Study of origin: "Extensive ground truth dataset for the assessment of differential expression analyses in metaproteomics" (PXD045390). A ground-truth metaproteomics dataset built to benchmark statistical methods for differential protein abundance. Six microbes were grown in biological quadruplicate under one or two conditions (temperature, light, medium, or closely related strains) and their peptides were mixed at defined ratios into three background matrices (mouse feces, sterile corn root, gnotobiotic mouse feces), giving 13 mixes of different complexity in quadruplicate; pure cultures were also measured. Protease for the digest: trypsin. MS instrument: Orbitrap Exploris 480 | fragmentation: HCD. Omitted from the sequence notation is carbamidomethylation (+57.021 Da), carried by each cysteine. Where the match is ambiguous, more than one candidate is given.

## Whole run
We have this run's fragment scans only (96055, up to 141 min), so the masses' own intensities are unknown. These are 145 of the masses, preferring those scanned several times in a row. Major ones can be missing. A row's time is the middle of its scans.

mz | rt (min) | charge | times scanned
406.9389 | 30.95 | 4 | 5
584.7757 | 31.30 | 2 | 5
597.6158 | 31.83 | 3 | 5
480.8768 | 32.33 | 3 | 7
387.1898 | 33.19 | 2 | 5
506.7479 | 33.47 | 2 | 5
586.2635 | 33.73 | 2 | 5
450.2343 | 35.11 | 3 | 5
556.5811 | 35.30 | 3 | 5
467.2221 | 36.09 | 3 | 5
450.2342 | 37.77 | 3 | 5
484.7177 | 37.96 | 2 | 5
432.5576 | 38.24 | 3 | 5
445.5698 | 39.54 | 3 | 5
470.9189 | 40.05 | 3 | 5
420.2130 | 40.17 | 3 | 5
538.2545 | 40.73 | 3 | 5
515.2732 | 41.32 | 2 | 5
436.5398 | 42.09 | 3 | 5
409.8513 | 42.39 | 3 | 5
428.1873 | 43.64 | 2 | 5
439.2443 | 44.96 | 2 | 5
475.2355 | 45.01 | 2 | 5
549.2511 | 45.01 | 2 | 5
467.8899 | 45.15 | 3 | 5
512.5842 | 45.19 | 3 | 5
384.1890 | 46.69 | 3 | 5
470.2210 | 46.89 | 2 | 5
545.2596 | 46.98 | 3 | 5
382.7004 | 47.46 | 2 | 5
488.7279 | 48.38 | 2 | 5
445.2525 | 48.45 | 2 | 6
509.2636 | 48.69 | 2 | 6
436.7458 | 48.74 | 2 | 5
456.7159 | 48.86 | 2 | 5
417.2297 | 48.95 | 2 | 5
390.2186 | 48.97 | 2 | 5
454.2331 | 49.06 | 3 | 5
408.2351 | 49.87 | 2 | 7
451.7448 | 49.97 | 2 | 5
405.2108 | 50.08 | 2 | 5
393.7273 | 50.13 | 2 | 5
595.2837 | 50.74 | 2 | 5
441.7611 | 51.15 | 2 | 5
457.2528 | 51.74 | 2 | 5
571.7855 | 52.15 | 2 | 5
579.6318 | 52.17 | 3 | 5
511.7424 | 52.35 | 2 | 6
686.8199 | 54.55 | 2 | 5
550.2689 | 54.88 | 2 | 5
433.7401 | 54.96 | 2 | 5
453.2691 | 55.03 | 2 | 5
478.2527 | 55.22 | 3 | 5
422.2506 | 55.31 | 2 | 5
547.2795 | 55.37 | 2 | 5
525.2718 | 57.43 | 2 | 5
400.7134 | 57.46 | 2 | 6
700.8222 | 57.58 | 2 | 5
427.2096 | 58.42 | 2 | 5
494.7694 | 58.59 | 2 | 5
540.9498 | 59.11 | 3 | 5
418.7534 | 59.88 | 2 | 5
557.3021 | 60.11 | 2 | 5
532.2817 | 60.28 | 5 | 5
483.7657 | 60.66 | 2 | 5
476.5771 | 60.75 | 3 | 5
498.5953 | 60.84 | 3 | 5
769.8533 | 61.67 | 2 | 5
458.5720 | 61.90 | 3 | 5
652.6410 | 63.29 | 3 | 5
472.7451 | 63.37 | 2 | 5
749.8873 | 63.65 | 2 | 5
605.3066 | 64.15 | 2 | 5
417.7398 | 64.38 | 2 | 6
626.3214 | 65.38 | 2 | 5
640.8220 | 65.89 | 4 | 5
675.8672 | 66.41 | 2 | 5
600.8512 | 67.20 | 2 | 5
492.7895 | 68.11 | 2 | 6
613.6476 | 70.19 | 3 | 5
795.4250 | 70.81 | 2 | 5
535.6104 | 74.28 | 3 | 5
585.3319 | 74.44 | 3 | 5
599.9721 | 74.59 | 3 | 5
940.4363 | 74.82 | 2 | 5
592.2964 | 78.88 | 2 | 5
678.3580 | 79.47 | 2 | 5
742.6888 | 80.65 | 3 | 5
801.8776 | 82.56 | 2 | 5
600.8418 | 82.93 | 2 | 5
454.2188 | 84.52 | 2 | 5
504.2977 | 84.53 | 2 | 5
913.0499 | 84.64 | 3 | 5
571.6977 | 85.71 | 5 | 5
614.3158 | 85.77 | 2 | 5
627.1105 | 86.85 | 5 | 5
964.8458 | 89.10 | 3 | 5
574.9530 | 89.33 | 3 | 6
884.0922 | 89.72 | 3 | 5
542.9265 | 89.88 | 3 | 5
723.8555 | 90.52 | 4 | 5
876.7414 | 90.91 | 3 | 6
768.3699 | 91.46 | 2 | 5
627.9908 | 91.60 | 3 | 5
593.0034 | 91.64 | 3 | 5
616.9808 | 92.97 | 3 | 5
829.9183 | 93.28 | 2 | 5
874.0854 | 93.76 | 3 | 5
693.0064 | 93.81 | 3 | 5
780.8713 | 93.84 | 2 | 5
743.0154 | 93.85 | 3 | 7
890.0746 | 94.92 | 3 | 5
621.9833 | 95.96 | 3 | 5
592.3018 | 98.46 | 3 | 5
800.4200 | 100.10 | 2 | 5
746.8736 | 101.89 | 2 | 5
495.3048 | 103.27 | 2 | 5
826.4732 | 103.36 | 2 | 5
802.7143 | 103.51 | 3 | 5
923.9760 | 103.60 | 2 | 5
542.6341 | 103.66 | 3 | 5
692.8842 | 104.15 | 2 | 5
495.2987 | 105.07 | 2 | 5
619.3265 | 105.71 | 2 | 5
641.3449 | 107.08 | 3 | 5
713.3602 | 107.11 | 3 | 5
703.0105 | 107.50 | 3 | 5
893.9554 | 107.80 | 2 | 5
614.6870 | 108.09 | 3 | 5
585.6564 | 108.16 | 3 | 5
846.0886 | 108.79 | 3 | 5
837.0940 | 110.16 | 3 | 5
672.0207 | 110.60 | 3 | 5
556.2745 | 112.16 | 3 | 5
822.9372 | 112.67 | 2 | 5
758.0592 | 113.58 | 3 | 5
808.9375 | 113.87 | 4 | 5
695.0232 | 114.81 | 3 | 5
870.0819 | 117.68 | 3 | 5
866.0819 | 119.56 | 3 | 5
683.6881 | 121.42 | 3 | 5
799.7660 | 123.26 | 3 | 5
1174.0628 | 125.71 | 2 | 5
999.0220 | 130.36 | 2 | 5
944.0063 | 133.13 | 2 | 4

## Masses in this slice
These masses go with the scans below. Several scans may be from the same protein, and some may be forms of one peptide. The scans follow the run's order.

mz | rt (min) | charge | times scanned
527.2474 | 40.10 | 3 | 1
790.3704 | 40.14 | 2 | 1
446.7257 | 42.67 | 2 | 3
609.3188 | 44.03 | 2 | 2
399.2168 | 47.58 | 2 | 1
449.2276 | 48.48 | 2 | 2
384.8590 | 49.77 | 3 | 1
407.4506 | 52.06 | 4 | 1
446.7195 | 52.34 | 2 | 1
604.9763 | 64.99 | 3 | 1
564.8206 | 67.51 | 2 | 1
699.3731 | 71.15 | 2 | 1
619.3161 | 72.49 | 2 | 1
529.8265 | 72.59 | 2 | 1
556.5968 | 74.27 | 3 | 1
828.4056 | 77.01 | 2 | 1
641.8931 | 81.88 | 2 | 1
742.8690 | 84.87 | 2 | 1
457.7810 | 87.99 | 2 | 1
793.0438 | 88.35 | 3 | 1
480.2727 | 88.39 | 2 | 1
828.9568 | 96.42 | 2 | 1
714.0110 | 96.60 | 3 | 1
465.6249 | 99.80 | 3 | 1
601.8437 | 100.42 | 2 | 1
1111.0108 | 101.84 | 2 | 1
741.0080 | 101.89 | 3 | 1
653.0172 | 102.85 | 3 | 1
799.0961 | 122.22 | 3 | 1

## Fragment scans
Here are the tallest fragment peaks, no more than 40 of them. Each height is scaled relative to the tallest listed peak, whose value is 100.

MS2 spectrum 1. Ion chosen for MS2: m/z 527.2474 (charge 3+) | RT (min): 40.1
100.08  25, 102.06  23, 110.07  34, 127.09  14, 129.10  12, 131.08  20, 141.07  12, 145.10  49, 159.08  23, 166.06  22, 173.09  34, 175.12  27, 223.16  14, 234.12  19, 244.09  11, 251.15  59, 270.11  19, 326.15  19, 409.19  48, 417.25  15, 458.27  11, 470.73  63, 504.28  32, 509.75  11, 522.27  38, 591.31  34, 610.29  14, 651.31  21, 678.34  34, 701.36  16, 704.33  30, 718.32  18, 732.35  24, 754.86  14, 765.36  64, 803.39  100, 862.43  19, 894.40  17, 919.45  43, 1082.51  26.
Putative peptide: ATTSHYGPSSSSLER, probability 99%
Fragment annotation:
100.08  25 n/a, 102.06  23 imm(E), 110.07  34 imm(H), 127.09  14 n/a, 129.10  12 n/a, 131.08  20 n/a, 141.07  12 n/a, 145.10  49 a2, 159.08  23 n/a, 166.06  22 n/a, 173.09  34 b2, 175.12  27 y1, 223.16  14 n/a, 234.12  19 n/a, 244.09  11 n/a, 251.15  59 n/a, 270.11  19 n/a, 326.15  19 internal-TSH, 409.19  48 n/a, 417.25  15 y3, 458.27  11 n/a, 470.73  63 n/a, 504.28  32 y4, 509.75  11 n/a, 522.27  38 n/a, 591.31  34 y5, 610.29  14 y11++, 651.31  21 n/a, 678.34  34 y6, 701.36  16 n/a, 704.33  30 y13++, 718.32  18 b7, 732.35  24 n/a, 754.86  14 y14++, 765.36  64 n/a, 803.39  100 n/a, 862.43  19 y8, 894.40  17 n/a, 919.45  43 y9, 1082.51  26 y10.
Likely co-fragmented peptide: ASENELSM(ox)R (2+), giving b2 159.08, y3 409.19, y4 522.27, y5 651.31, y7 894.40

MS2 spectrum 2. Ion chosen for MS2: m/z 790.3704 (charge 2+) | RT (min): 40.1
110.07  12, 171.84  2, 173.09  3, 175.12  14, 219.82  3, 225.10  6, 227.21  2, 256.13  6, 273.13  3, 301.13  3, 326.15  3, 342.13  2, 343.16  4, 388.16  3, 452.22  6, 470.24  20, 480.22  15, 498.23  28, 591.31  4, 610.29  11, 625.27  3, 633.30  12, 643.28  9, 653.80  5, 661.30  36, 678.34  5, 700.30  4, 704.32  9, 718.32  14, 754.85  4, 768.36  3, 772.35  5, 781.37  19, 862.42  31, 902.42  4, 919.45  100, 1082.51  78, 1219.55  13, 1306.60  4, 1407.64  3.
Same neutral mass as scan 1, at another charge and at about the same time. The peaks in common include that scan's y5, y6, y8, y9, y10, y11++, y13++ and y14++.
Putative peptide: ATTSHYGPSSSSLER, probability 99%
Fragment annotation:
110.07  12 imm(H), 171.84  2 n/a, 173.09  3 b2, 175.12  14 y1, 219.82  3 n/a, 225.10  6 internal-SH, 227.21  2 n/a, 256.13  6 b3-H2O, 273.13  3 internal-HY-CO, 301.13  3 internal-HY, 326.15  3 internal-TSH, 342.13  2 n/a, 343.16  4 b4-H2O, 388.16  3 internal-SHY, 452.22  6 n/a, 470.24  20 a5, 480.22  15 b5-H2O, 498.23  28 b5, 591.31  4 y5, 610.29  11 y11++, 625.27  3 n/a, 633.30  12 a6, 643.28  9 b6-H2O, 653.80  5 y12++, 661.30  36 b6, 678.34  5 y6, 700.30  4 b7-H2O, 704.32  9 y13++, 718.32  14 b7, 754.85  4 y14++, 768.36  3 n/a, 772.35  5 n/a, 781.37  19 prec-H2O++, 862.42  31 y8, 902.42  4 n/a, 919.45  100 y9, 1082.51  78 y10, 1219.55  13 n/a, 1306.60  4 y12, 1407.64  3 y13.

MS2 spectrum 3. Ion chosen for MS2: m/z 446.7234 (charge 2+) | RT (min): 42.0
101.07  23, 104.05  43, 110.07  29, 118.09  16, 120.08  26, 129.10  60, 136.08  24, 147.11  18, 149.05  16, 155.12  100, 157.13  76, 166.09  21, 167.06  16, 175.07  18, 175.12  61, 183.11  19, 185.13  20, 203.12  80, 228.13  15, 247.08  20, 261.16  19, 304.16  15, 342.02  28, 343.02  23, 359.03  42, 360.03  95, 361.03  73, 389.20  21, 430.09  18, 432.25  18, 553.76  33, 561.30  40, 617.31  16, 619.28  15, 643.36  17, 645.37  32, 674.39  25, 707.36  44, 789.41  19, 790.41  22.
Putative peptide: no confident match

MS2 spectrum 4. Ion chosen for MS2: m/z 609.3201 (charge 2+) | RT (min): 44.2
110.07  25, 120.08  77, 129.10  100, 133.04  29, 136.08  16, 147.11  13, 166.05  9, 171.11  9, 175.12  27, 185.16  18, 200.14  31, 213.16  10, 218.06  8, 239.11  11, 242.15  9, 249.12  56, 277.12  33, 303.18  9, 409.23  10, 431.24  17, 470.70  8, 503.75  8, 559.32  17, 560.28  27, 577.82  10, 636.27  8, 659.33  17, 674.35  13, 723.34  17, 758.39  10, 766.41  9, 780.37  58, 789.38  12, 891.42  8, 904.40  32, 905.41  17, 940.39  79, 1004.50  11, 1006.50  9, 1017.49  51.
Putative peptide: none found
Some peaks fit a peptide that may have been co-isolated: FECGYEQGAR (2+), giving y1 175.12, b2 277.12, y3 303.18, y4 431.24, y5 560.28, y6 723.34, y7 780.37, y8 940.39

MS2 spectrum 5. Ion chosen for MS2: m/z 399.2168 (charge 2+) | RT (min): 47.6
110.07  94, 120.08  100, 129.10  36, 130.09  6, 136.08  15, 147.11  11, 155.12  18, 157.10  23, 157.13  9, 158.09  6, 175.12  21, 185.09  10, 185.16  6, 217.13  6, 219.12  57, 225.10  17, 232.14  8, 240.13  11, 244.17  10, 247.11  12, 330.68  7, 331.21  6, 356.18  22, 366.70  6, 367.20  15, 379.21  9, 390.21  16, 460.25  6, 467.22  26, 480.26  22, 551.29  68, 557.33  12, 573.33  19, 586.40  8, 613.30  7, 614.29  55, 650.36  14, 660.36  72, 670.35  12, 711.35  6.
Putative peptide: HTLDVGR, probability 60%
Fragment annotation:
110.07  94 imm(H), 120.08  100 n/a, 129.10  36 n/a, 130.09  6 n/a, 136.08  15 n/a, 147.11  11 n/a, 155.12  18 n/a, 157.10  23 n/a, 157.13  9 n/a, 158.09  6 y1-NH3, 175.12  21 y1, 185.09  10 n/a, 185.16  6 n/a, 217.13  6 n/a, 219.12  57 n/a, 225.10  17 n/a, 232.14  8 y2, 240.13  11 n/a, 244.17  10 n/a, 247.11  12 n/a, 330.68  7 n/a, 331.21  6 y3, 356.18  22 n/a, 366.70  6 n/a, 367.20  15 n/a, 379.21  9 n/a, 390.21  16 prec-H2O++, 460.25  6 n/a, 467.22  26 b4, 480.26  22 n/a, 551.29  68 n/a, 557.33  12 n/a, 573.33  19 n/a, 586.40  8 n/a, 613.30  7 n/a, 614.29  55 n/a, 650.36  14 n/a, 660.36  72 y6, 670.35  12 n/a, 711.35  6 n/a.
Likely co-fragmented peptide: M(ox)VATFGR (2+), giving b2 247.11, y3 379.21, y4 480.26, y5 551.29, y6 650.36

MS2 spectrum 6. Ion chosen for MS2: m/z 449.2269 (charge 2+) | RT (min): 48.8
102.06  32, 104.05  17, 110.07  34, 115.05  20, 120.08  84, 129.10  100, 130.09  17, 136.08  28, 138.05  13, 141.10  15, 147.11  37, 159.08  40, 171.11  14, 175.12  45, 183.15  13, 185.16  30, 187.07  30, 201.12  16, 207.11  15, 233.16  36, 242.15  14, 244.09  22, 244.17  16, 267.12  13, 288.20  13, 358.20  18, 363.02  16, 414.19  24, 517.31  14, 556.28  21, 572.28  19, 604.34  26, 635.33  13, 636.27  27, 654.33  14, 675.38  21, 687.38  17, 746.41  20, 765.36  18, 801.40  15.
Putative peptide: unassigned

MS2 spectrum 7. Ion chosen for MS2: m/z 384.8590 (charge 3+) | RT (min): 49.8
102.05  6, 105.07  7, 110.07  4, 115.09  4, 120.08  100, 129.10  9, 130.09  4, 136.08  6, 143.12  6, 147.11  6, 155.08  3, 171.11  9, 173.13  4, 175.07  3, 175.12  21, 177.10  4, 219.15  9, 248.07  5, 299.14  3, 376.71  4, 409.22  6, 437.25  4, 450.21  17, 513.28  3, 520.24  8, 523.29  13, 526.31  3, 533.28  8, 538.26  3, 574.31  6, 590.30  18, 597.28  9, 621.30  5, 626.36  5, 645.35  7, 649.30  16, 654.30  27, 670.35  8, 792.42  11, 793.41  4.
Putative peptide: ISCFAHVYR, probability 99%
Fragment annotation:
102.05  6 n/a, 105.07  7 n/a, 110.07  4 imm(H), 115.09  4 n/a, 120.08  100 imm(F), 129.10  9 n/a, 130.09  4 n/a, 136.08  6 imm(Y), 143.12  6 n/a, 147.11  6 n/a, 155.08  3 n/a, 171.11  9 n/a, 173.13  4 a2, 175.07  3 n/a, 175.12  21 y1, 177.10  4 n/a, 219.15  9 n/a, 248.07  5 internal-SC, 299.14  3 n/a, 376.71  4 n/a, 409.22  6 n/a, 437.25  4 y3, 450.21  17 n/a, 513.28  3 n/a, 520.24  8 y8++, 523.29  13 n/a, 526.31  3 n/a, 533.28  8 n/a, 538.26  3 n/a, 574.31  6 y4, 590.30  18 n/a, 597.28  9 n/a, 621.30  5 n/a, 626.36  5 n/a, 645.35  7 y5, 649.30  16 n/a, 654.30  27 n/a, 670.35  8 n/a, 792.42  11 y6, 793.41  4 n/a.

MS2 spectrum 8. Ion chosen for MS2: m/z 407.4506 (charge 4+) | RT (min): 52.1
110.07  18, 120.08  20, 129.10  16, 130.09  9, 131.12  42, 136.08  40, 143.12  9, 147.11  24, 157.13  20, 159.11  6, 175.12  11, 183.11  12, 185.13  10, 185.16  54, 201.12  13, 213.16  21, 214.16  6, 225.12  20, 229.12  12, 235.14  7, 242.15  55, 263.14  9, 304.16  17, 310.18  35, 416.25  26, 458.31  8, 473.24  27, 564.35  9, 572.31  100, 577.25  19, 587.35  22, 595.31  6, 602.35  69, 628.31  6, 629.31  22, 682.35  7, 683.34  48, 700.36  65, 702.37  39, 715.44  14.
Putative peptide: VYSVHLDHVSADER, probability 45%
Fragment annotation:
110.07  18 imm(H), 120.08  20 n/a, 129.10  16 n/a, 130.09  9 n/a, 131.12  42 n/a, 136.08  40 imm(Y), 143.12  9 n/a, 147.11  24 n/a, 157.13  20 n/a, 159.11  6 n/a, 175.12  11 y1, 183.11  12 n/a, 185.13  10 n/a, 185.16  54 n/a, 201.12  13 n/a, 213.16  21 n/a, 214.16  6 n/a, 225.12  20 n/a, 229.12  12 n/a, 235.14  7 a2, 242.15  55 n/a, 263.14  9 b2, 304.16  17 y2, 310.18  35 n/a, 416.25  26 n/a, 458.31  8 n/a, 473.24  27 n/a, 564.35  9 n/a, 572.31  100 n/a, 577.25  19 y5, 587.35  22 n/a, 595.31  6 n/a, 602.35  69 n/a, 628.31  6 n/a, 629.31  22 n/a, 682.35  7 n/a, 683.34  48 n/a, 700.36  65 n/a, 702.37  39 n/a, 715.44  14 n/a.

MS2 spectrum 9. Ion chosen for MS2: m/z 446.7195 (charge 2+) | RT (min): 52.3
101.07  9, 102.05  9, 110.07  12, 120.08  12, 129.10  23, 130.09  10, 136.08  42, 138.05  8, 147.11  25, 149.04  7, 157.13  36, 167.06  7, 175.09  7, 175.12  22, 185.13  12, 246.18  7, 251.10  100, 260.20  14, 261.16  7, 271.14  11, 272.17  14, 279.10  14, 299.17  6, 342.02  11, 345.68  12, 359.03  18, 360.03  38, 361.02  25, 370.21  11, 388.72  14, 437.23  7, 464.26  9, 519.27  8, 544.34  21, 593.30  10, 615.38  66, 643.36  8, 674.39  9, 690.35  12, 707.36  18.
Putative peptide: none found

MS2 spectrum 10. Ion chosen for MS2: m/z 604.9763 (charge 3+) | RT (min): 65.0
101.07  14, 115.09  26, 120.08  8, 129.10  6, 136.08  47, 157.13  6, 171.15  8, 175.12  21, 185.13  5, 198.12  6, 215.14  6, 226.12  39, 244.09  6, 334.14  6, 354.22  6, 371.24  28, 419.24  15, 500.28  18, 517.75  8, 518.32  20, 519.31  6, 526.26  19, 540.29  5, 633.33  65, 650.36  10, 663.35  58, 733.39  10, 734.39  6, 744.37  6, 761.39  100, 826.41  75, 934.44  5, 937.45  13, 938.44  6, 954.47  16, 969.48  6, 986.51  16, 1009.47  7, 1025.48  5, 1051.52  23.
Putative peptide: RVYVDQPQYYEPVR with an M+1 precursor, probability 99%
Fragment annotation:
101.07  14 imm(Q), 115.09  26 n/a, 120.08  8 b2-NH3++, 129.10  6 n/a, 136.08  47 imm(Y), 157.13  6 n/a, 171.15  8 n/a, 175.12  21 y1, 185.13  5 n/a, 198.12  6 internal-QP-CO, 215.14  6 n/a, 226.12  39 internal-QP, 244.09  6 internal-DQ, 334.14  6 n/a, 354.22  6 y3-NH3, 371.24  28 y3, 419.24  15 b3, 500.28  18 y4, 517.75  8 y8-NH3++, 518.32  20 n/a, 519.31  6 n/a, 526.26  19 y8++, 540.29  5 n/a, 633.33  65 b5, 650.36  10 n/a, 663.35  58 y5, 733.39  10 a6, 734.39  6 n/a, 744.37  6 b6-NH3, 761.39  100 b6, 826.41  75 y6, 934.44  5 n/a, 937.45  13 y7-NH3, 938.44  6 n/a, 954.47  16 y7, 969.48  6 b8-NH3, 986.51  16 b8, 1009.47  7 n/a, 1025.48  5 n/a, 1051.52  23 y8.

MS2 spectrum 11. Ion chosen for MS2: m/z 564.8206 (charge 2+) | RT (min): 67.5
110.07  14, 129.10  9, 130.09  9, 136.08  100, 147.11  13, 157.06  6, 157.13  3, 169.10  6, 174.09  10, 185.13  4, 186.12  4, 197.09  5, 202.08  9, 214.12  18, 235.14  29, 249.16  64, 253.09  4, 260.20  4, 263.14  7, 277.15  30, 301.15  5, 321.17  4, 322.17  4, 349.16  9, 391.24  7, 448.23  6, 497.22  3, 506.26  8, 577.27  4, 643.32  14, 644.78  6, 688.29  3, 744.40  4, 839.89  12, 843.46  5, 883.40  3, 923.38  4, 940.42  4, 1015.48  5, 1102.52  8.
Putative peptide: unidentified
Some peaks fit a peptide that may have been co-isolated: IYVNSPGGHVESGDSIHDMIK (4+), giving y1 147.11, y2 260.20, b2 277.15, y3 391.24, y4 506.26, y5 643.32, y9 1015.48, y10 1102.52

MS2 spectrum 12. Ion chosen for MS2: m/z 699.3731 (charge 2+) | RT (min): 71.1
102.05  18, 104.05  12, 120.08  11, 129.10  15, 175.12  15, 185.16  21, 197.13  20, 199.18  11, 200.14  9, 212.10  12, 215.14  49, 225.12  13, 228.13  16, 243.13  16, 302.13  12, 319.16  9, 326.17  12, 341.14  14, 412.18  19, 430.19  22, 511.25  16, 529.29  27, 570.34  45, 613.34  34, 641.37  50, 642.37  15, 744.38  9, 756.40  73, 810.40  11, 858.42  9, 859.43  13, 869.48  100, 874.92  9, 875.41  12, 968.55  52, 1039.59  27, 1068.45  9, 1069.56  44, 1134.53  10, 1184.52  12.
Putative peptide: GATEAVIDAPGGAIR, probability 99%
Fragment annotation:
102.05  18 imm(E), 104.05  12 n/a, 120.08  11 n/a, 129.10  15 n/a, 175.12  15 y1, 185.16  21 n/a, 197.13  20 n/a, 199.18  11 n/a, 200.14  9 n/a, 212.10  12 b3-H2O, 215.14  49 n/a, 225.12  13 n/a, 228.13  16 n/a, 243.13  16 n/a, 302.13  12 internal-ATE, 319.16  9 n/a, 326.17  12 n/a, 341.14  14 b4-H2O, 412.18  19 b5-H2O, 430.19  22 b5, 511.25  16 b6-H2O, 529.29  27 n/a, 570.34  45 y6, 613.34  34 n/a, 641.37  50 y7, 642.37  15 n/a, 744.38  9 n/a, 756.40  73 y8, 810.40  11 b9-H2O, 858.42  9 n/a, 859.43  13 n/a, 869.48  100 y9, 874.92  9 n/a, 875.41  12 n/a, 968.55  52 y10, 1039.59  27 y11, 1068.45  9 n/a, 1069.56  44 n/a, 1134.53  10 n/a, 1184.52  12 n/a.

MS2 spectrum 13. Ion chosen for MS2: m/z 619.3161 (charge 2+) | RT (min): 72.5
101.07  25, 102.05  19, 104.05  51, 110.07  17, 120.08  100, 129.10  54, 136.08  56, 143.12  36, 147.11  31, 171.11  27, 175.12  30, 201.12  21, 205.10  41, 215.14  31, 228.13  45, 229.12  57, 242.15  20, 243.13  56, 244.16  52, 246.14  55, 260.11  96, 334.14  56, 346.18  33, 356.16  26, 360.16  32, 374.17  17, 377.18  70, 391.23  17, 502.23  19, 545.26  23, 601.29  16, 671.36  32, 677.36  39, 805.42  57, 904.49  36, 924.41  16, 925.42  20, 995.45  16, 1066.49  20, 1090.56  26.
Putative peptide: FGEVQMQSLAK, probability 99%
Fragment annotation:
101.07  25 imm(Q), 102.05  19 imm(E), 104.05  51 imm(M), 110.07  17 n/a, 120.08  100 imm(F), 129.10  54 y1-H2O, 136.08  56 n/a, 143.12  36 n/a, 147.11  31 y1, 171.11  27 n/a, 175.12  30 n/a, 201.12  21 y2-NH3, 205.10  41 b2, 215.14  31 n/a, 228.13  45 n/a, 229.12  57 n/a, 242.15  20 n/a, 243.13  56 n/a, 244.16  52 n/a, 246.14  55 n/a, 260.11  96 n/a, 334.14  56 b3, 346.18  33 n/a, 356.16  26 n/a, 360.16  32 n/a, 374.17  17 n/a, 377.18  70 n/a, 391.23  17 n/a, 502.23  19 n/a, 545.26  23 n/a, 601.29  16 n/a, 671.36  32 n/a, 677.36  39 y6, 805.42  57 y7, 904.49  36 y8, 924.41  16 n/a, 925.42  20 n/a, 995.45  16 n/a, 1066.49  20 n/a, 1090.56  26 y10.

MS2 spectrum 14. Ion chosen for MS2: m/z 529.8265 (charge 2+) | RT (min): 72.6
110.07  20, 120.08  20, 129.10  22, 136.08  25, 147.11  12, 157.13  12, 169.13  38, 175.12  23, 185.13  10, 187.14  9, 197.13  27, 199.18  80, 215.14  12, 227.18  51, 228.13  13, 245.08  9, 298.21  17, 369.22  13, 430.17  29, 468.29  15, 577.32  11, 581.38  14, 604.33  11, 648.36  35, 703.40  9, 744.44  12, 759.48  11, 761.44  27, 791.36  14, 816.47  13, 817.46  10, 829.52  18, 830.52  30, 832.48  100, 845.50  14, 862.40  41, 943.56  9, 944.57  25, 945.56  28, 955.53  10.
Putative peptide: ILALATETVK, probability 99%
Fragment annotation:
110.07  20 n/a, 120.08  20 n/a, 129.10  22 y1-H2O, 136.08  25 n/a, 147.11  12 y1, 157.13  12 internal-LA-CO, 169.13  38 n/a, 175.12  23 n/a, 185.13  10 internal-LA, 187.14  9 n/a, 197.13  27 n/a, 199.18  80 a2, 215.14  12 n/a, 227.18  51 b2, 228.13  13 n/a, 245.08  9 n/a, 298.21  17 b3, 369.22  13 n/a, 430.17  29 n/a, 468.29  15 n/a, 577.32  11 y5, 581.38  14 n/a, 604.33  11 n/a, 648.36  35 y6, 703.40  9 n/a, 744.44  12 n/a, 759.48  11 n/a, 761.44  27 y7, 791.36  14 n/a, 816.47  13 n/a, 817.46  10 n/a, 829.52  18 n/a, 830.52  30 n/a, 832.48  100 y8, 845.50  14 n/a, 862.40  41 n/a, 943.56  9 n/a, 944.57  25 n/a, 945.56  28 y9, 955.53  10 n/a.
Likely co-fragmented peptide: LTTYIVPPR (2+), giving y1 175.12, b2 215.14, y3 369.22, y4 468.29, y5 581.38, y6 744.44

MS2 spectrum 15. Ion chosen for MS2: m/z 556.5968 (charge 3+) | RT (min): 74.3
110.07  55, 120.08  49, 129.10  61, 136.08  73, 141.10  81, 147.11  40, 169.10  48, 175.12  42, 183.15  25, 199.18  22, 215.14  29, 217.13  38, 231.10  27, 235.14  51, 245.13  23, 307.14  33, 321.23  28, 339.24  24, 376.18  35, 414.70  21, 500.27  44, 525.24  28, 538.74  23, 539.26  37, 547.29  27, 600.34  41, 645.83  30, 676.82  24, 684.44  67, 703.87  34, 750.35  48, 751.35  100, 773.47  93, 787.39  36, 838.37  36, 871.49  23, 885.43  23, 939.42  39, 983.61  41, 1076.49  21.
Putative peptide: APFYLHTSPEFACK, probability 90%
Fragment annotation:
110.07  55 imm(H), 120.08  49 imm(F), 129.10  61 y1-H2O, 136.08  73 imm(Y), 141.10  81 a2, 147.11  40 y1, 169.10  48 b2, 175.12  42 n/a, 183.15  25 n/a, 199.18  22 n/a, 215.14  29 n/a, 217.13  38 internal-PF-CO, 231.10  27 n/a, 235.14  51 n/a, 245.13  23 internal-PF, 307.14  33 y2, 321.23  28 n/a, 339.24  24 n/a, 376.18  35 y6++, 414.70  21 n/a, 500.27  44 n/a, 525.24  28 n/a, 538.74  23 y9++, 539.26  37 n/a, 547.29  27 n/a, 600.34  41 n/a, 645.83  30 n/a, 676.82  24 y11++, 684.44  67 n/a, 703.87  34 n/a, 750.35  48 y12++, 751.35  100 y6, 773.47  93 n/a, 787.39  36 n/a, 838.37  36 y7, 871.49  23 n/a, 885.43  23 n/a, 939.42  39 y8, 983.61  41 n/a, 1076.49  21 y9.

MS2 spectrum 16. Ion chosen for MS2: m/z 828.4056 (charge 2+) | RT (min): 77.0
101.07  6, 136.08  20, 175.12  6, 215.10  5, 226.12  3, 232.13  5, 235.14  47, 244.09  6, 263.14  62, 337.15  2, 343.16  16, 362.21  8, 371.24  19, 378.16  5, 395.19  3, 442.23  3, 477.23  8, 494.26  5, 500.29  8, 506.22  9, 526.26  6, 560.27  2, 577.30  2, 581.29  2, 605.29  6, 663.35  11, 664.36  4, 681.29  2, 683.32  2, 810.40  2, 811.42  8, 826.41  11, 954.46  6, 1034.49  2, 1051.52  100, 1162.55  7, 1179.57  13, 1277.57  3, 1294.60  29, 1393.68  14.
Putative peptide: VYVDQPQYYEPVR, probability 99%
Fragment annotation:
101.07  6 imm(Q), 136.08  20 imm(Y), 175.12  6 y1, 215.10  5 internal-VD, 226.12  3 internal-QP, 232.13  5 n/a, 235.14  47 a2, 244.09  6 internal-DQ, 263.14  62 b2, 337.15  2 n/a, 343.16  16 internal-VDQ, 362.21  8 b3, 371.24  19 y3, 378.16  5 internal-YVD, 395.19  3 n/a, 442.23  3 n/a, 477.23  8 b4, 494.26  5 n/a, 500.29  8 y4, 506.22  9 internal-YVDQ, 526.26  6 y8++, 560.27  2 n/a, 577.30  2 a5, 581.29  2 y9-H2O++, 605.29  6 b5, 663.35  11 y5, 664.36  4 n/a, 681.29  2 internal-PQYYE, 683.32  2 n/a, 810.40  2 n/a, 811.42  8 n/a, 826.41  11 y6, 954.46  6 y7, 1034.49  2 y8-NH3, 1051.52  100 y8, 1162.55  7 y9-NH3, 1179.57  13 y9, 1277.57  3 y10-NH3, 1294.60  29 y10, 1393.68  14 y11.

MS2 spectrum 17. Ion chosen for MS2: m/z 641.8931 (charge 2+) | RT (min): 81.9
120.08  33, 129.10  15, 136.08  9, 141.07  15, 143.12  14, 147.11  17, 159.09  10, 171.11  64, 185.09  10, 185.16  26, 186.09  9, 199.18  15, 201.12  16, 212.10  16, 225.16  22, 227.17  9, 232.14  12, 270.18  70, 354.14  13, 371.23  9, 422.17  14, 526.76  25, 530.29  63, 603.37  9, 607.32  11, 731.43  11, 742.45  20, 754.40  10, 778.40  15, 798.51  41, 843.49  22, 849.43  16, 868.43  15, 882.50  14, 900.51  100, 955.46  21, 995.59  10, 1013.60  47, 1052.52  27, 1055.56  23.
Putative peptide: VAVIGTVLPSQAK, probability 99%
Fragment annotation:
120.08  33 n/a, 129.10  15 y1-H2O, 136.08  9 n/a, 141.07  15 n/a, 143.12  14 a2, 147.11  17 y1, 159.09  10 n/a, 171.11  64 b2, 185.09  10 internal-PS, 185.16  26 n/a, 186.09  9 n/a, 199.18  15 n/a, 201.12  16 y2-NH3, 212.10  16 n/a, 225.16  22 n/a, 227.17  9 n/a, 232.14  12 n/a, 270.18  70 b3, 354.14  13 n/a, 371.23  9 internal-VIGT, 422.17  14 n/a, 526.76  25 n/a, 530.29  63 y5, 603.37  9 n/a, 607.32  11 n/a, 731.43  11 n/a, 742.45  20 y7, 754.40  10 n/a, 778.40  15 n/a, 798.51  41 n/a, 843.49  22 y8, 849.43  16 n/a, 868.43  15 n/a, 882.50  14 y9-H2O, 900.51  100 y9, 955.46  21 n/a, 995.59  10 y10-H2O, 1013.60  47 y10, 1052.52  27 n/a, 1055.56  23 n/a.

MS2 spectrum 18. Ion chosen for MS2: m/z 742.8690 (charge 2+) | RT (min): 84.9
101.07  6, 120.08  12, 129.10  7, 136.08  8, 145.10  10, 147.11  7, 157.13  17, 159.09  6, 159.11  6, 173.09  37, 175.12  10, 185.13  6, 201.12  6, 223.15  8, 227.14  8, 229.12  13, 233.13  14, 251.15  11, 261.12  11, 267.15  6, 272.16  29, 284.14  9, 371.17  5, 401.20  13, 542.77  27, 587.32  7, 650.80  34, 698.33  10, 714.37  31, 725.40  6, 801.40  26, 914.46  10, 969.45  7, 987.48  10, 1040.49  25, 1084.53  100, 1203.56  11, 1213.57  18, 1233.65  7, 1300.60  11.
Putative peptide: TAVEPWSPQWQR, probability 99%
Fragment annotation:
101.07  6 imm(Q), 120.08  12 n/a, 129.10  7 n/a, 136.08  8 n/a, 145.10  10 a2, 147.11  7 n/a, 157.13  17 n/a, 159.09  6 imm(W), 159.11  6 n/a, 173.09  37 b2, 175.12  10 y1, 185.13  6 n/a, 201.12  6 internal-VE-CO, 223.15  8 n/a, 227.14  8 n/a, 229.12  13 internal-VE, 233.13  14 n/a, 251.15  11 n/a, 261.12  11 n/a, 267.15  6 n/a, 272.16  29 b3, 284.14  9 internal-PW, 371.17  5 internal-PWS, 401.20  13 b4, 542.77  27 y8++, 587.32  7 n/a, 650.80  34 n/a, 698.33  10 n/a, 714.37  31 y5, 725.40  6 n/a, 801.40  26 y6, 914.46  10 n/a, 969.45  7 n/a, 987.48  10 y7, 1040.49  25 n/a, 1084.53  100 y8, 1203.56  11 n/a, 1213.57  18 y9, 1233.65  7 n/a, 1300.60  11 n/a.

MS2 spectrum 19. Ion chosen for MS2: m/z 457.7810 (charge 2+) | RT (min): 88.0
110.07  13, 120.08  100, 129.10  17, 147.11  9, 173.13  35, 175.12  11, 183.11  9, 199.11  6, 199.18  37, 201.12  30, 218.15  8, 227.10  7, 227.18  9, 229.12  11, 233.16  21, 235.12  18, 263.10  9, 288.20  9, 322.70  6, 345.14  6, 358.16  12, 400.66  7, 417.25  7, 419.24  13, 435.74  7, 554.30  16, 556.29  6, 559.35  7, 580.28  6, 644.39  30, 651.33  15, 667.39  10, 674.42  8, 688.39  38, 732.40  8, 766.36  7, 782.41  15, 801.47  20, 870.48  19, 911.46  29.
Putative peptide: LLEDLIAK, probability 99%
Fragment annotation:
110.07  13 n/a, 120.08  100 n/a, 129.10  17 y1-H2O, 147.11  9 y1, 173.13  35 n/a, 175.12  11 n/a, 183.11  9 n/a, 199.11  6 n/a, 199.18  37 a2, 201.12  30 y2-NH3, 218.15  8 y2, 227.10  7 n/a, 227.18  9 b2, 229.12  11 n/a, 233.16  21 n/a, 235.12  18 n/a, 263.10  9 n/a, 288.20  9 n/a, 322.70  6 n/a, 345.14  6 n/a, 358.16  12 internal-LED, 400.66  7 n/a, 417.25  7 n/a, 419.24  13 n/a, 435.74  7 n/a, 554.30  16 n/a, 556.29  6 n/a, 559.35  7 y5, 580.28  6 n/a, 644.39  30 n/a, 651.33  15 n/a, 667.39  10 n/a, 674.42  8 n/a, 688.39  38 y6, 732.40  8 n/a, 766.36  7 n/a, 782.41  15 n/a, 801.47  20 y7, 870.48  19 n/a, 911.46  29 n/a.

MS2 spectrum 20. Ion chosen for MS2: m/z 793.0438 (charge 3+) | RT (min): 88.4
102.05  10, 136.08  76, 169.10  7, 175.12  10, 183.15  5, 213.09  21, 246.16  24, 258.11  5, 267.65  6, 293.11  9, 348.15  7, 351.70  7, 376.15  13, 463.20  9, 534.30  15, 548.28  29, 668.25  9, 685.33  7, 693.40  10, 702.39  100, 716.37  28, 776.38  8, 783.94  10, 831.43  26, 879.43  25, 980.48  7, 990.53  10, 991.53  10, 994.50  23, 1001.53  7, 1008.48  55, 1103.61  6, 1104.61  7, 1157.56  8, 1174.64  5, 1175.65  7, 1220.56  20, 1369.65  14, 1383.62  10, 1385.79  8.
Putative peptide: RYIDPAYEPDYYEPAPVYR, probability 99%
Fragment annotation:
102.05  10 imm(E), 136.08  76 imm(Y), 169.10  7 internal-PA, 175.12  10 y1, 183.15  5 n/a, 213.09  21 internal-DP, 246.16  24 n/a, 258.11  5 n/a, 267.65  6 y4++, 293.11  9 internal-YE, 348.15  7 n/a, 351.70  7 y6++, 376.15  13 internal-PDY, 463.20  9 n/a, 534.30  15 y4, 548.28  29 b4, 668.25  9 internal-PDYYE, 685.33  7 n/a, 693.40  10 n/a, 702.39  100 y6, 716.37  28 b6, 776.38  8 n/a, 783.94  10 n/a, 831.43  26 y7, 879.43  25 b7, 980.48  7 a8, 990.53  10 n/a, 991.53  10 n/a, 994.50  23 y8, 1001.53  7 n/a, 1008.48  55 b8, 1103.61  6 n/a, 1104.61  7 n/a, 1157.56  8 y9, 1174.64  5 n/a, 1175.65  7 n/a, 1220.56  20 b10, 1369.65  14 y11, 1383.62  10 b11, 1385.79  8 n/a.

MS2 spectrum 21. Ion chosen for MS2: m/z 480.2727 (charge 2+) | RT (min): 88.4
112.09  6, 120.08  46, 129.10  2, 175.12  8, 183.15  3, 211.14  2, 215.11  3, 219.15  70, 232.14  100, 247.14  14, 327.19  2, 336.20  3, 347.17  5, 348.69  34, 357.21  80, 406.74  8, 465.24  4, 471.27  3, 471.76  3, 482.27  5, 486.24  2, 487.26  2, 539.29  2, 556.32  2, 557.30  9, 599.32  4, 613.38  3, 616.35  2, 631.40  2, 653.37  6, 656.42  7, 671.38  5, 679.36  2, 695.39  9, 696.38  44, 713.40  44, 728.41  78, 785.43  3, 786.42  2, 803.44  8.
Putative peptide: FVPVAVDGR, probability 90%
Fragment annotation:
112.09  6 imm(R-NH3), 120.08  46 imm(F), 129.10  2 n/a, 175.12  8 y1, 183.15  3 n/a, 211.14  2 n/a, 215.11  3 y2-NH3, 219.15  70 a2, 232.14  100 y2, 247.14  14 b2, 327.19  2 n/a, 336.20  3 n/a, 347.17  5 y3, 348.69  34 y7-NH3++, 357.21  80 y7++, 406.74  8 y8++, 465.24  4 n/a, 471.27  3 prec-H2O++, 471.76  3 prec-NH3++, 482.27  5 internal-PVAVD, 486.24  2 n/a, 487.26  2 n/a, 539.29  2 internal-PVAVDG, 556.32  2 n/a, 557.30  9 n/a, 599.32  4 y6-NH3, 613.38  3 b6, 616.35  2 y6, 631.40  2 n/a, 653.37  6 n/a, 656.42  7 n/a, 671.38  5 n/a, 679.36  2 n/a, 695.39  9 y7-H2O, 696.38  44 y7-NH3, 713.40  44 y7, 728.41  78 b7, 785.43  3 b8, 786.42  2 n/a, 803.44  8 n/a.

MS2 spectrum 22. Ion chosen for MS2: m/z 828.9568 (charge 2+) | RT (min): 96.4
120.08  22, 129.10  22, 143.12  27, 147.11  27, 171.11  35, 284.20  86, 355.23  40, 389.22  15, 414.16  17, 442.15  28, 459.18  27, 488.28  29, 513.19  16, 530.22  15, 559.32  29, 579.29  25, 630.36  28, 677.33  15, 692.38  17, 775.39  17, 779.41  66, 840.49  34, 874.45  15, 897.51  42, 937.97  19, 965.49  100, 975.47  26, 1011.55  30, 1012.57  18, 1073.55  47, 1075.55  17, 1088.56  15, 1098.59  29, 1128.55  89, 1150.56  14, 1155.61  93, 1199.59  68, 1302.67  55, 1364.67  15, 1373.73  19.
Putative peptide: GILAFGSNGPIAAGNAVK, probability 99%
Fragment annotation:
120.08  22 imm(F), 129.10  22 y1-H2O, 143.12  27 a2, 147.11  27 y1, 171.11  35 b2, 284.20  86 b3, 355.23  40 b4, 389.22  15 internal-LAFG, 414.16  17 n/a, 442.15  28 n/a, 459.18  27 n/a, 488.28  29 y5, 513.19  16 n/a, 530.22  15 n/a, 559.32  29 b6, 579.29  25 n/a, 630.36  28 y7, 677.33  15 n/a, 692.38  17 n/a, 775.39  17 n/a, 779.41  66 n/a, 840.49  34 y9, 874.45  15 n/a, 897.51  42 y10, 937.97  19 n/a, 965.49  100 n/a, 975.47  26 n/a, 1011.55  30 y11, 1012.57  18 n/a, 1073.55  47 n/a, 1075.55  17 n/a, 1088.56  15 n/a, 1098.59  29 b12, 1128.55  89 n/a, 1150.56  14 n/a, 1155.61  93 y13, 1199.59  68 n/a, 1302.67  55 y14, 1364.67  15 n/a, 1373.73  19 y15.
Likely co-fragmented peptide: ASDNAAYWSIATTMR (2+), giving b5 459.18, b6 530.22, y5 579.29, y6 692.38, y7 779.41, y8 965.49, y9 1128.55, y10 1199.59

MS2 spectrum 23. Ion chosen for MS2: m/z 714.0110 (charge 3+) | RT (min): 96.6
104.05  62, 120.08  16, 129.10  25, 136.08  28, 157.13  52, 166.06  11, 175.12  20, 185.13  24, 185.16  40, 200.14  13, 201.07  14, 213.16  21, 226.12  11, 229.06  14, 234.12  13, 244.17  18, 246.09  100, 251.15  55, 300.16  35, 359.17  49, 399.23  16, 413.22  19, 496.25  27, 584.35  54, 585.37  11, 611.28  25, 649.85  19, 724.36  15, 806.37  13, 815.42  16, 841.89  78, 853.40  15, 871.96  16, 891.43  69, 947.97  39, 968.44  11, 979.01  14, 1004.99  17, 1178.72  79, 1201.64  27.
Putative peptide: MNLVADRFPGADEIDSAYR, probability 99%
Fragment annotation:
104.05  62 imm(M), 120.08  16 imm(F), 129.10  25 n/a, 136.08  28 imm(Y), 157.13  52 n/a, 166.06  11 n/a, 175.12  20 y1, 185.13  24 n/a, 185.16  40 internal-LV-CO, 200.14  13 n/a, 201.07  14 n/a, 213.16  21 internal-LV, 226.12  11 internal-PGA, 229.06  14 b2-NH3, 234.12  13 n/a, 244.17  18 n/a, 246.09  100 b2, 251.15  55 n/a, 300.16  35 n/a, 359.17  49 b3, 399.23  16 internal-LVAD, 413.22  19 n/a, 496.25  27 y4, 584.35  54 n/a, 585.37  11 n/a, 611.28  25 y5, 649.85  19 n/a, 724.36  15 y6, 806.37  13 y14++, 815.42  16 n/a, 841.89  78 y15++, 853.40  15 y7, 871.96  16 n/a, 891.43  69 y16++, 947.97  39 y17++, 968.44  11 y8, 979.01  14 n/a, 1004.99  17 y18++, 1178.72  79 n/a, 1201.64  27 n/a.

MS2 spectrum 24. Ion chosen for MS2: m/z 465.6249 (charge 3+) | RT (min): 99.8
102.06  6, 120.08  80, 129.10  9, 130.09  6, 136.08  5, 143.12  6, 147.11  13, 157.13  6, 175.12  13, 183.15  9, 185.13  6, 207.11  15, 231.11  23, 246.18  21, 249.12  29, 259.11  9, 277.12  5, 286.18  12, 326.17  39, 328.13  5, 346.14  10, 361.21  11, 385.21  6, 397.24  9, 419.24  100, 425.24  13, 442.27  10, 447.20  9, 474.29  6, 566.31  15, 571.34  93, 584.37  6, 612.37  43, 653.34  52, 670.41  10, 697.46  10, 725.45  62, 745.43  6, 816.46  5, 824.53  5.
Putative peptide: KVDVIGLVPLDVK, probability 99%
Fragment annotation:
102.06  6 n/a, 120.08  80 n/a, 129.10  9 y1-H2O, 130.09  6 y1-NH3, 136.08  5 n/a, 143.12  6 n/a, 147.11  13 y1, 157.13  6 n/a, 175.12  13 n/a, 183.15  9 n/a, 185.13  6 n/a, 207.11  15 n/a, 231.11  23 n/a, 246.18  21 y2, 249.12  29 n/a, 259.11  9 n/a, 277.12  5 n/a, 286.18  12 y5++, 326.17  39 b3-NH3, 328.13  5 n/a, 346.14  10 n/a, 361.21  11 y3, 385.21  6 internal-DVIG, 397.24  9 n/a, 419.24  100 n/a, 425.24  13 b4-NH3, 442.27  10 b4, 447.20  9 n/a, 474.29  6 y4, 566.31  15 n/a, 571.34  93 y5, 584.37  6 a6, 612.37  43 b6, 653.34  52 n/a, 670.41  10 y6, 697.46  10 a7, 725.45  62 b7, 745.43  6 n/a, 816.46  5 n/a, 824.53  5 b8.

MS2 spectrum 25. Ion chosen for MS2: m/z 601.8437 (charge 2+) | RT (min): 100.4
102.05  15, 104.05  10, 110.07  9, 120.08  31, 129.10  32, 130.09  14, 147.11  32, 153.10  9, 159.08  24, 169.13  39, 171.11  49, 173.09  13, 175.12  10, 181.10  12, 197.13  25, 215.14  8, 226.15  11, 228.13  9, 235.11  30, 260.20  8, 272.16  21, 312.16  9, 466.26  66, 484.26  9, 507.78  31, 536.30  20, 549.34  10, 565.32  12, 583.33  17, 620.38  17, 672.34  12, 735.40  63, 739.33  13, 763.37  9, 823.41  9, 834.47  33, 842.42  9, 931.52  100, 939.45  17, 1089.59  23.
Putative peptide: IGTPVDAFAALK, probability 99%
Fragment annotation:
102.05  15 n/a, 104.05  10 n/a, 110.07  9 n/a, 120.08  31 imm(F), 129.10  32 y1-H2O, 130.09  14 y1-NH3, 147.11  32 y1, 153.10  9 b2-H2O, 159.08  24 internal-GT, 169.13  39 internal-PV-CO, 171.11  49 b2, 173.09  13 n/a, 175.12  10 n/a, 181.10  12 n/a, 197.13  25 internal-PV, 215.14  8 n/a, 226.15  11 n/a, 228.13  9 n/a, 235.11  30 n/a, 260.20  8 y2, 272.16  21 b3, 312.16  9 internal-PVD, 466.26  66 y9++, 484.26  9 n/a, 507.78  31 y10-H2O++, 536.30  20 y11-H2O++, 549.34  10 y5, 565.32  12 n/a, 583.33  17 n/a, 620.38  17 y6, 672.34  12 n/a, 735.40  63 y7, 739.33  13 n/a, 763.37  9 n/a, 823.41  9 n/a, 834.47  33 y8, 842.42  9 n/a, 931.52  100 y9, 939.45  17 n/a, 1089.59  23 y11.

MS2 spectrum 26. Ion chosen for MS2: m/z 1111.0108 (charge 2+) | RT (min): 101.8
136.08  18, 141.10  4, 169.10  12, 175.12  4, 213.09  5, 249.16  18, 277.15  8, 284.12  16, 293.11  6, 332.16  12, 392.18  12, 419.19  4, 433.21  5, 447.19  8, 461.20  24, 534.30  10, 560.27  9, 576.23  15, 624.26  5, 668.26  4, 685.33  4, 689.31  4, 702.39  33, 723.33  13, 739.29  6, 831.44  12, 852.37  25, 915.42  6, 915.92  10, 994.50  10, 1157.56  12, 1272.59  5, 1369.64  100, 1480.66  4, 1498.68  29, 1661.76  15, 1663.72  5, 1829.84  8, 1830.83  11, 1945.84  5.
Relative to scan 20, this peptide measures about 156.10 Da lighter. Recurring here: scan 20's y1, y4, y6, y7, y8, y9 and y11. Moved by the same mass: scan 20's b4 to 392.18 (b3 here), b6 to 560.27 (b5 here), b7 to 723.33 (b6 here), b8 to 852.37 (b7 here).
Putative peptide: YIDPAYEPDYYEPAPVYR, probability 99%
Fragment annotation:
136.08  18 imm(Y), 141.10  4 internal-PA-CO, 169.10  12 internal-PA, 175.12  4 y1, 213.09  5 internal-DP, 249.16  18 a2, 277.15  8 b2, 284.12  16 internal-DPA, 293.11  6 internal-YE, 332.16  12 internal-PAY, 392.18  12 b3, 419.19  4 n/a, 433.21  5 n/a, 447.19  8 internal-DPAY, 461.20  24 internal-PAYE, 534.30  10 y4, 560.27  9 b5, 576.23  15 n/a, 624.26  5 n/a, 668.26  4 internal-PDYYE, 685.33  4 y11++, 689.31  4 n/a, 702.39  33 y6, 723.33  13 b6, 739.29  6 n/a, 831.44  12 y7, 852.37  25 b7, 915.42  6 y15++, 915.92  10 y15++ iso1, 994.50  10 y8, 1157.56  12 y9, 1272.59  5 y10, 1369.64  100 y11, 1480.66  4 y12-H2O, 1498.68  29 y12, 1661.76  15 y13, 1663.72  5 n/a, 1829.84  8 y15, 1830.83  11 y15 iso1, 1945.84  5 n/a.

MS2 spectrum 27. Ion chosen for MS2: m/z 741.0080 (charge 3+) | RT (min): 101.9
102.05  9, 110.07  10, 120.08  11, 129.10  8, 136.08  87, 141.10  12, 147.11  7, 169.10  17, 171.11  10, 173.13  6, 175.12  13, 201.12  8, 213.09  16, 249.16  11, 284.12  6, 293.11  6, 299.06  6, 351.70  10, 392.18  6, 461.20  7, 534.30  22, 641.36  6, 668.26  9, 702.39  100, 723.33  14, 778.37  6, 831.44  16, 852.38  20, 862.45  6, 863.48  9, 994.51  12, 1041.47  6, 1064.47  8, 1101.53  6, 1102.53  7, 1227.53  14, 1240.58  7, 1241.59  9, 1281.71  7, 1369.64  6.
The same neutral mass as scan 26, at another charge and at about the same time. Shared peaks include that scan's b6, b7, y1, y4, y6, y7, y8 and y11.
Putative peptide: YIDPAYEPDYYEPAPVYR, probability 99%
Fragment annotation:
102.05  9 imm(E), 110.07  10 n/a, 120.08  11 n/a, 129.10  8 n/a, 136.08  87 imm(Y), 141.10  12 internal-PA-CO, 147.11  7 n/a, 169.10  17 internal-PA, 171.11  10 n/a, 173.13  6 n/a, 175.12  13 y1, 201.12  8 n/a, 213.09  16 internal-DP, 249.16  11 a2, 284.12  6 internal-DPA, 293.11  6 internal-YE, 299.06  6 n/a, 351.70  10 y6++, 392.18  6 b3, 461.20  7 internal-PAYE, 534.30  22 y4, 641.36  6 n/a, 668.26  9 internal-PDYYE, 702.39  100 y6, 723.33  14 b6, 778.37  6 n/a, 831.44  16 y7, 852.38  20 b7, 862.45  6 n/a, 863.48  9 n/a, 994.51  12 y8, 1041.47  6 n/a, 1064.47  8 b9, 1101.53  6 n/a, 1102.53  7 n/a, 1227.53  14 b10, 1240.58  7 n/a, 1241.59  9 n/a, 1281.71  7 n/a, 1369.64  6 y11.

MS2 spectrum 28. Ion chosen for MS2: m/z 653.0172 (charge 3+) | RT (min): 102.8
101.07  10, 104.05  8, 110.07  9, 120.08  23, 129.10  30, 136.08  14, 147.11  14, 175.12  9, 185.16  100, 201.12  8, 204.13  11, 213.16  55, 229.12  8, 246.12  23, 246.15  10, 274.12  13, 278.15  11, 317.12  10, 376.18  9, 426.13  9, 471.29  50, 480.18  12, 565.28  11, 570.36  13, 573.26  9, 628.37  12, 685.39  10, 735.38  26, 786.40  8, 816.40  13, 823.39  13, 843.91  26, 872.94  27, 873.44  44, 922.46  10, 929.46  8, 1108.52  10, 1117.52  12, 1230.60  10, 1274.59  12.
Putative peptide: LVLDGTKIEDGMDVPGLGK, probability 99%
Fragment annotation:
101.07  10 n/a, 104.05  8 imm(M), 110.07  9 n/a, 120.08  23 n/a, 129.10  30 y1-H2O, 136.08  14 n/a, 147.11  14 y1, 175.12  9 n/a, 185.16  100 a2, 201.12  8 internal-LD-CO, 204.13  11 y2, 213.16  55 b2, 229.12  8 internal-LD, 246.12  23 n/a, 246.15  10 n/a, 274.12  13 n/a, 278.15  11 n/a, 317.12  10 n/a, 376.18  9 n/a, 426.13  9 n/a, 471.29  50 y5, 480.18  12 n/a, 565.28  11 n/a, 570.36  13 y6, 573.26  9 n/a, 628.37  12 n/a, 685.39  10 y7, 735.38  26 n/a, 786.40  8 n/a, 816.40  13 y16++, 823.39  13 n/a, 843.91  26 n/a, 872.94  27 y17++, 873.44  44 y9, 922.46  10 n/a, 929.46  8 n/a, 1108.52  10 n/a, 1117.52  12 y11, 1230.60  10 y12, 1274.59  12 n/a.

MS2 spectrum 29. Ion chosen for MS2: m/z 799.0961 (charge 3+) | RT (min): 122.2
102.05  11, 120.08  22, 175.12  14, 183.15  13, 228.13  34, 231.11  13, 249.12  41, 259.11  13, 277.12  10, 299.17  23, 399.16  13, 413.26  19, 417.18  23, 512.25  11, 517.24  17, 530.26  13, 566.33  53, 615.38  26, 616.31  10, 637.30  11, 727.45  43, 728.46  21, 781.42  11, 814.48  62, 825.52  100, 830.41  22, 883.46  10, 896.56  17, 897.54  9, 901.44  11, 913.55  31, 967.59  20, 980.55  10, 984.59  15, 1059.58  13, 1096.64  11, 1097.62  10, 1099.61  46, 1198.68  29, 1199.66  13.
Putative peptide: EFGTLLEQHELEAAPILDVLR with an M+2 precursor, probability 70% / EFGTLLEQ(deam)HELEAAPILDVLR with an M+1 precursor, probability 20%
A deamidated peptide is hard to tell from a heavier isotope of the unmodified one.
Fragment annotation (first sequence):
102.05  11 a1, 120.08  22 imm(F), 175.12  14 y1, 183.15  13 n/a, 228.13  34 n/a, 231.11  13 n/a, 249.12  41 a2, 259.11  13 b2-H2O, 277.12  10 b2, 299.17  23 n/a, 399.16  13 n/a, 413.26  19 y7++, 417.18  23 b4-H2O, 512.25  11 n/a, 517.24  17 n/a, 530.26  13 b5-H2O, 566.33  53 n/a, 615.38  26 y5, 616.31  10 n/a, 637.30  11 n/a, 727.45  43 n/a, 728.46  21 y6, 781.42  11 n/a, 814.48  62 n/a, 825.52  100 y7, 830.41  22 n/a, 883.46  10 n/a, 896.56  17 y8, 897.54  9 n/a, 901.44  11 b8-NH3, 913.55  31 n/a, 967.59  20 y9, 980.55  10 n/a, 984.59  15 n/a, 1059.58  13 n/a, 1096.64  11 y10, 1097.62  10 n/a, 1099.61  46 n/a, 1198.68  29 n/a, 1199.66  13 n/a.

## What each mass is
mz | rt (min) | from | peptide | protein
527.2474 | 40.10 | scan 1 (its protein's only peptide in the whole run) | ATTSHYGPSSSSLER | Transmembrane transporter protein (Q1M6Z4) (rests on one peptide)
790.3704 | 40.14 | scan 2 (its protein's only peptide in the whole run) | ATTSHYGPSSSSLER | Transmembrane transporter protein (Q1M6Z4) (rests on one peptide)
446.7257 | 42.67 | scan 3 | unassigned | -
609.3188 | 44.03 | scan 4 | unassigned | -
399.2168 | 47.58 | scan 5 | HTLDVGR (uncertain) | -
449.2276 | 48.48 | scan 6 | unassigned | -
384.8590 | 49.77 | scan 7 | ISCFAHVYR | Lysyl-tRNA synthetase homolog (Q1MAF6)
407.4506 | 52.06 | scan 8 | VYSVHLDHVSADER (only a guess) | Phosphatase (Q1MA77), if the peptide is right
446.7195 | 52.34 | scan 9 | unassigned | -
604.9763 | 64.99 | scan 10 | RVYVDQPQYYEPVR with an M+1 precursor | Lectin-like protein BA14k (Q1MDN9)
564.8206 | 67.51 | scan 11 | unassigned | -
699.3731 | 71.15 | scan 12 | GATEAVIDAPGGAIR | Phosphatase (Q1MA77)
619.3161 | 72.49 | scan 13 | FGEVQMQSLAK | Substrate-binding component of ABC transporter (Q1M9D2)
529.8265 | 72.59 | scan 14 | ILALATETVK | Lysyl-tRNA synthetase homolog (Q1MAF6)
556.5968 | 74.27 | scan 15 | APFYLHTSPEFACK | Lysyl-tRNA synthetase homolog (Q1MAF6)
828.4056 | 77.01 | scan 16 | VYVDQPQYYEPVR | Lectin-like protein BA14k (Q1MDN9)
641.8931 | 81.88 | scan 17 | VAVIGTVLPSQAK | Substrate-binding component of ABC transporter (Q1M9D2)
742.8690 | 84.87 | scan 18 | TAVEPWSPQWQR | Lectin-like protein BA14k (Q1MDN9)
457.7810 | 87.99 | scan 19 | LLEDLIAK | Substrate-binding component of ABC transporter (Q1M9D2)
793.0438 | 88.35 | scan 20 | RYIDPAYEPDYYEPAPVYR | Lectin-like protein BA14k (Q1MDN9)
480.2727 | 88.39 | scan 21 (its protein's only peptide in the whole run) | FVPVAVDGR | Nucleotidyltransferase-like domain-containing protein (A0A154I740) (rests on one peptide)
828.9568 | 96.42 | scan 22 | GILAFGSNGPIAAGNAVK | Substrate-binding component of ABC transporter (Q1M9D2)
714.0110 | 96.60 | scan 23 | MNLVADRFPGADEIDSAYR | Substrate-binding component of ABC transporter (Q1M9D2)
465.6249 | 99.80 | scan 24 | KVDVIGLVPLDVK | Substrate-binding component of ABC transporter (Q1M9D2)
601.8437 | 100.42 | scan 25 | IGTPVDAFAALK | Phosphatase (Q1MA77)
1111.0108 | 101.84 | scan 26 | YIDPAYEPDYYEPAPVYR | Lectin-like protein BA14k (Q1MDN9)
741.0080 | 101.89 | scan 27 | YIDPAYEPDYYEPAPVYR | Lectin-like protein BA14k (Q1MDN9)
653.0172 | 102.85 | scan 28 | LVLDGTKIEDGMDVPGLGK | Substrate-binding component of ABC transporter (Q1M9D2)
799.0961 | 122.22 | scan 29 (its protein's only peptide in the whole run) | EFGTLLEQHELEAAPILDVLR with an M+2 precursor (uncertain) | Transmembrane transporter protein (Q1M6Z4) (rests on one peptide)

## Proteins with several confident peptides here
- Scans 1, 2 and 29: 2 peptides of Transmembrane transporter protein (pRL110043, Q1M6Z4, Rhizobium johnstonii). These scans cover residues 2-16 and 234-254 of its 443 residues.
- Scans 7, 14 and 15: 3 peptides of Lysyl-tRNA synthetase homolog (RL4599, Q1MAF6, Rhizobium johnstonii). These scans cover residues 75-88, 98-106 and 140-149 of its 353 residues.
- Scans 10, 16, 18, 20, 26 and 27: 5 peptides of Lectin-like protein BA14k (RL3450, Q1MDN9, Rhizobium johnstonii). These scans cover residues 75-93 and 97-122 of its 151 residues.
- Scans 12 and 25: 2 peptides of Phosphatase (RL4680, Q1MA77, Rhizobium johnstonii). These scans cover residues 122-136 and 220-231 of its 288 residues. Scan 8 may belong here too.
- Scans 13, 17, 19, 22, 23, 24 and 28: 7 peptides of Substrate-binding component of ABC transporter (pRL80085, Q1M9D2, Rhizobium johnstonii). These scans cover residues 78-98, 137-147, 185-203, 217-234, 242-254 and 283-301 of its 332 residues.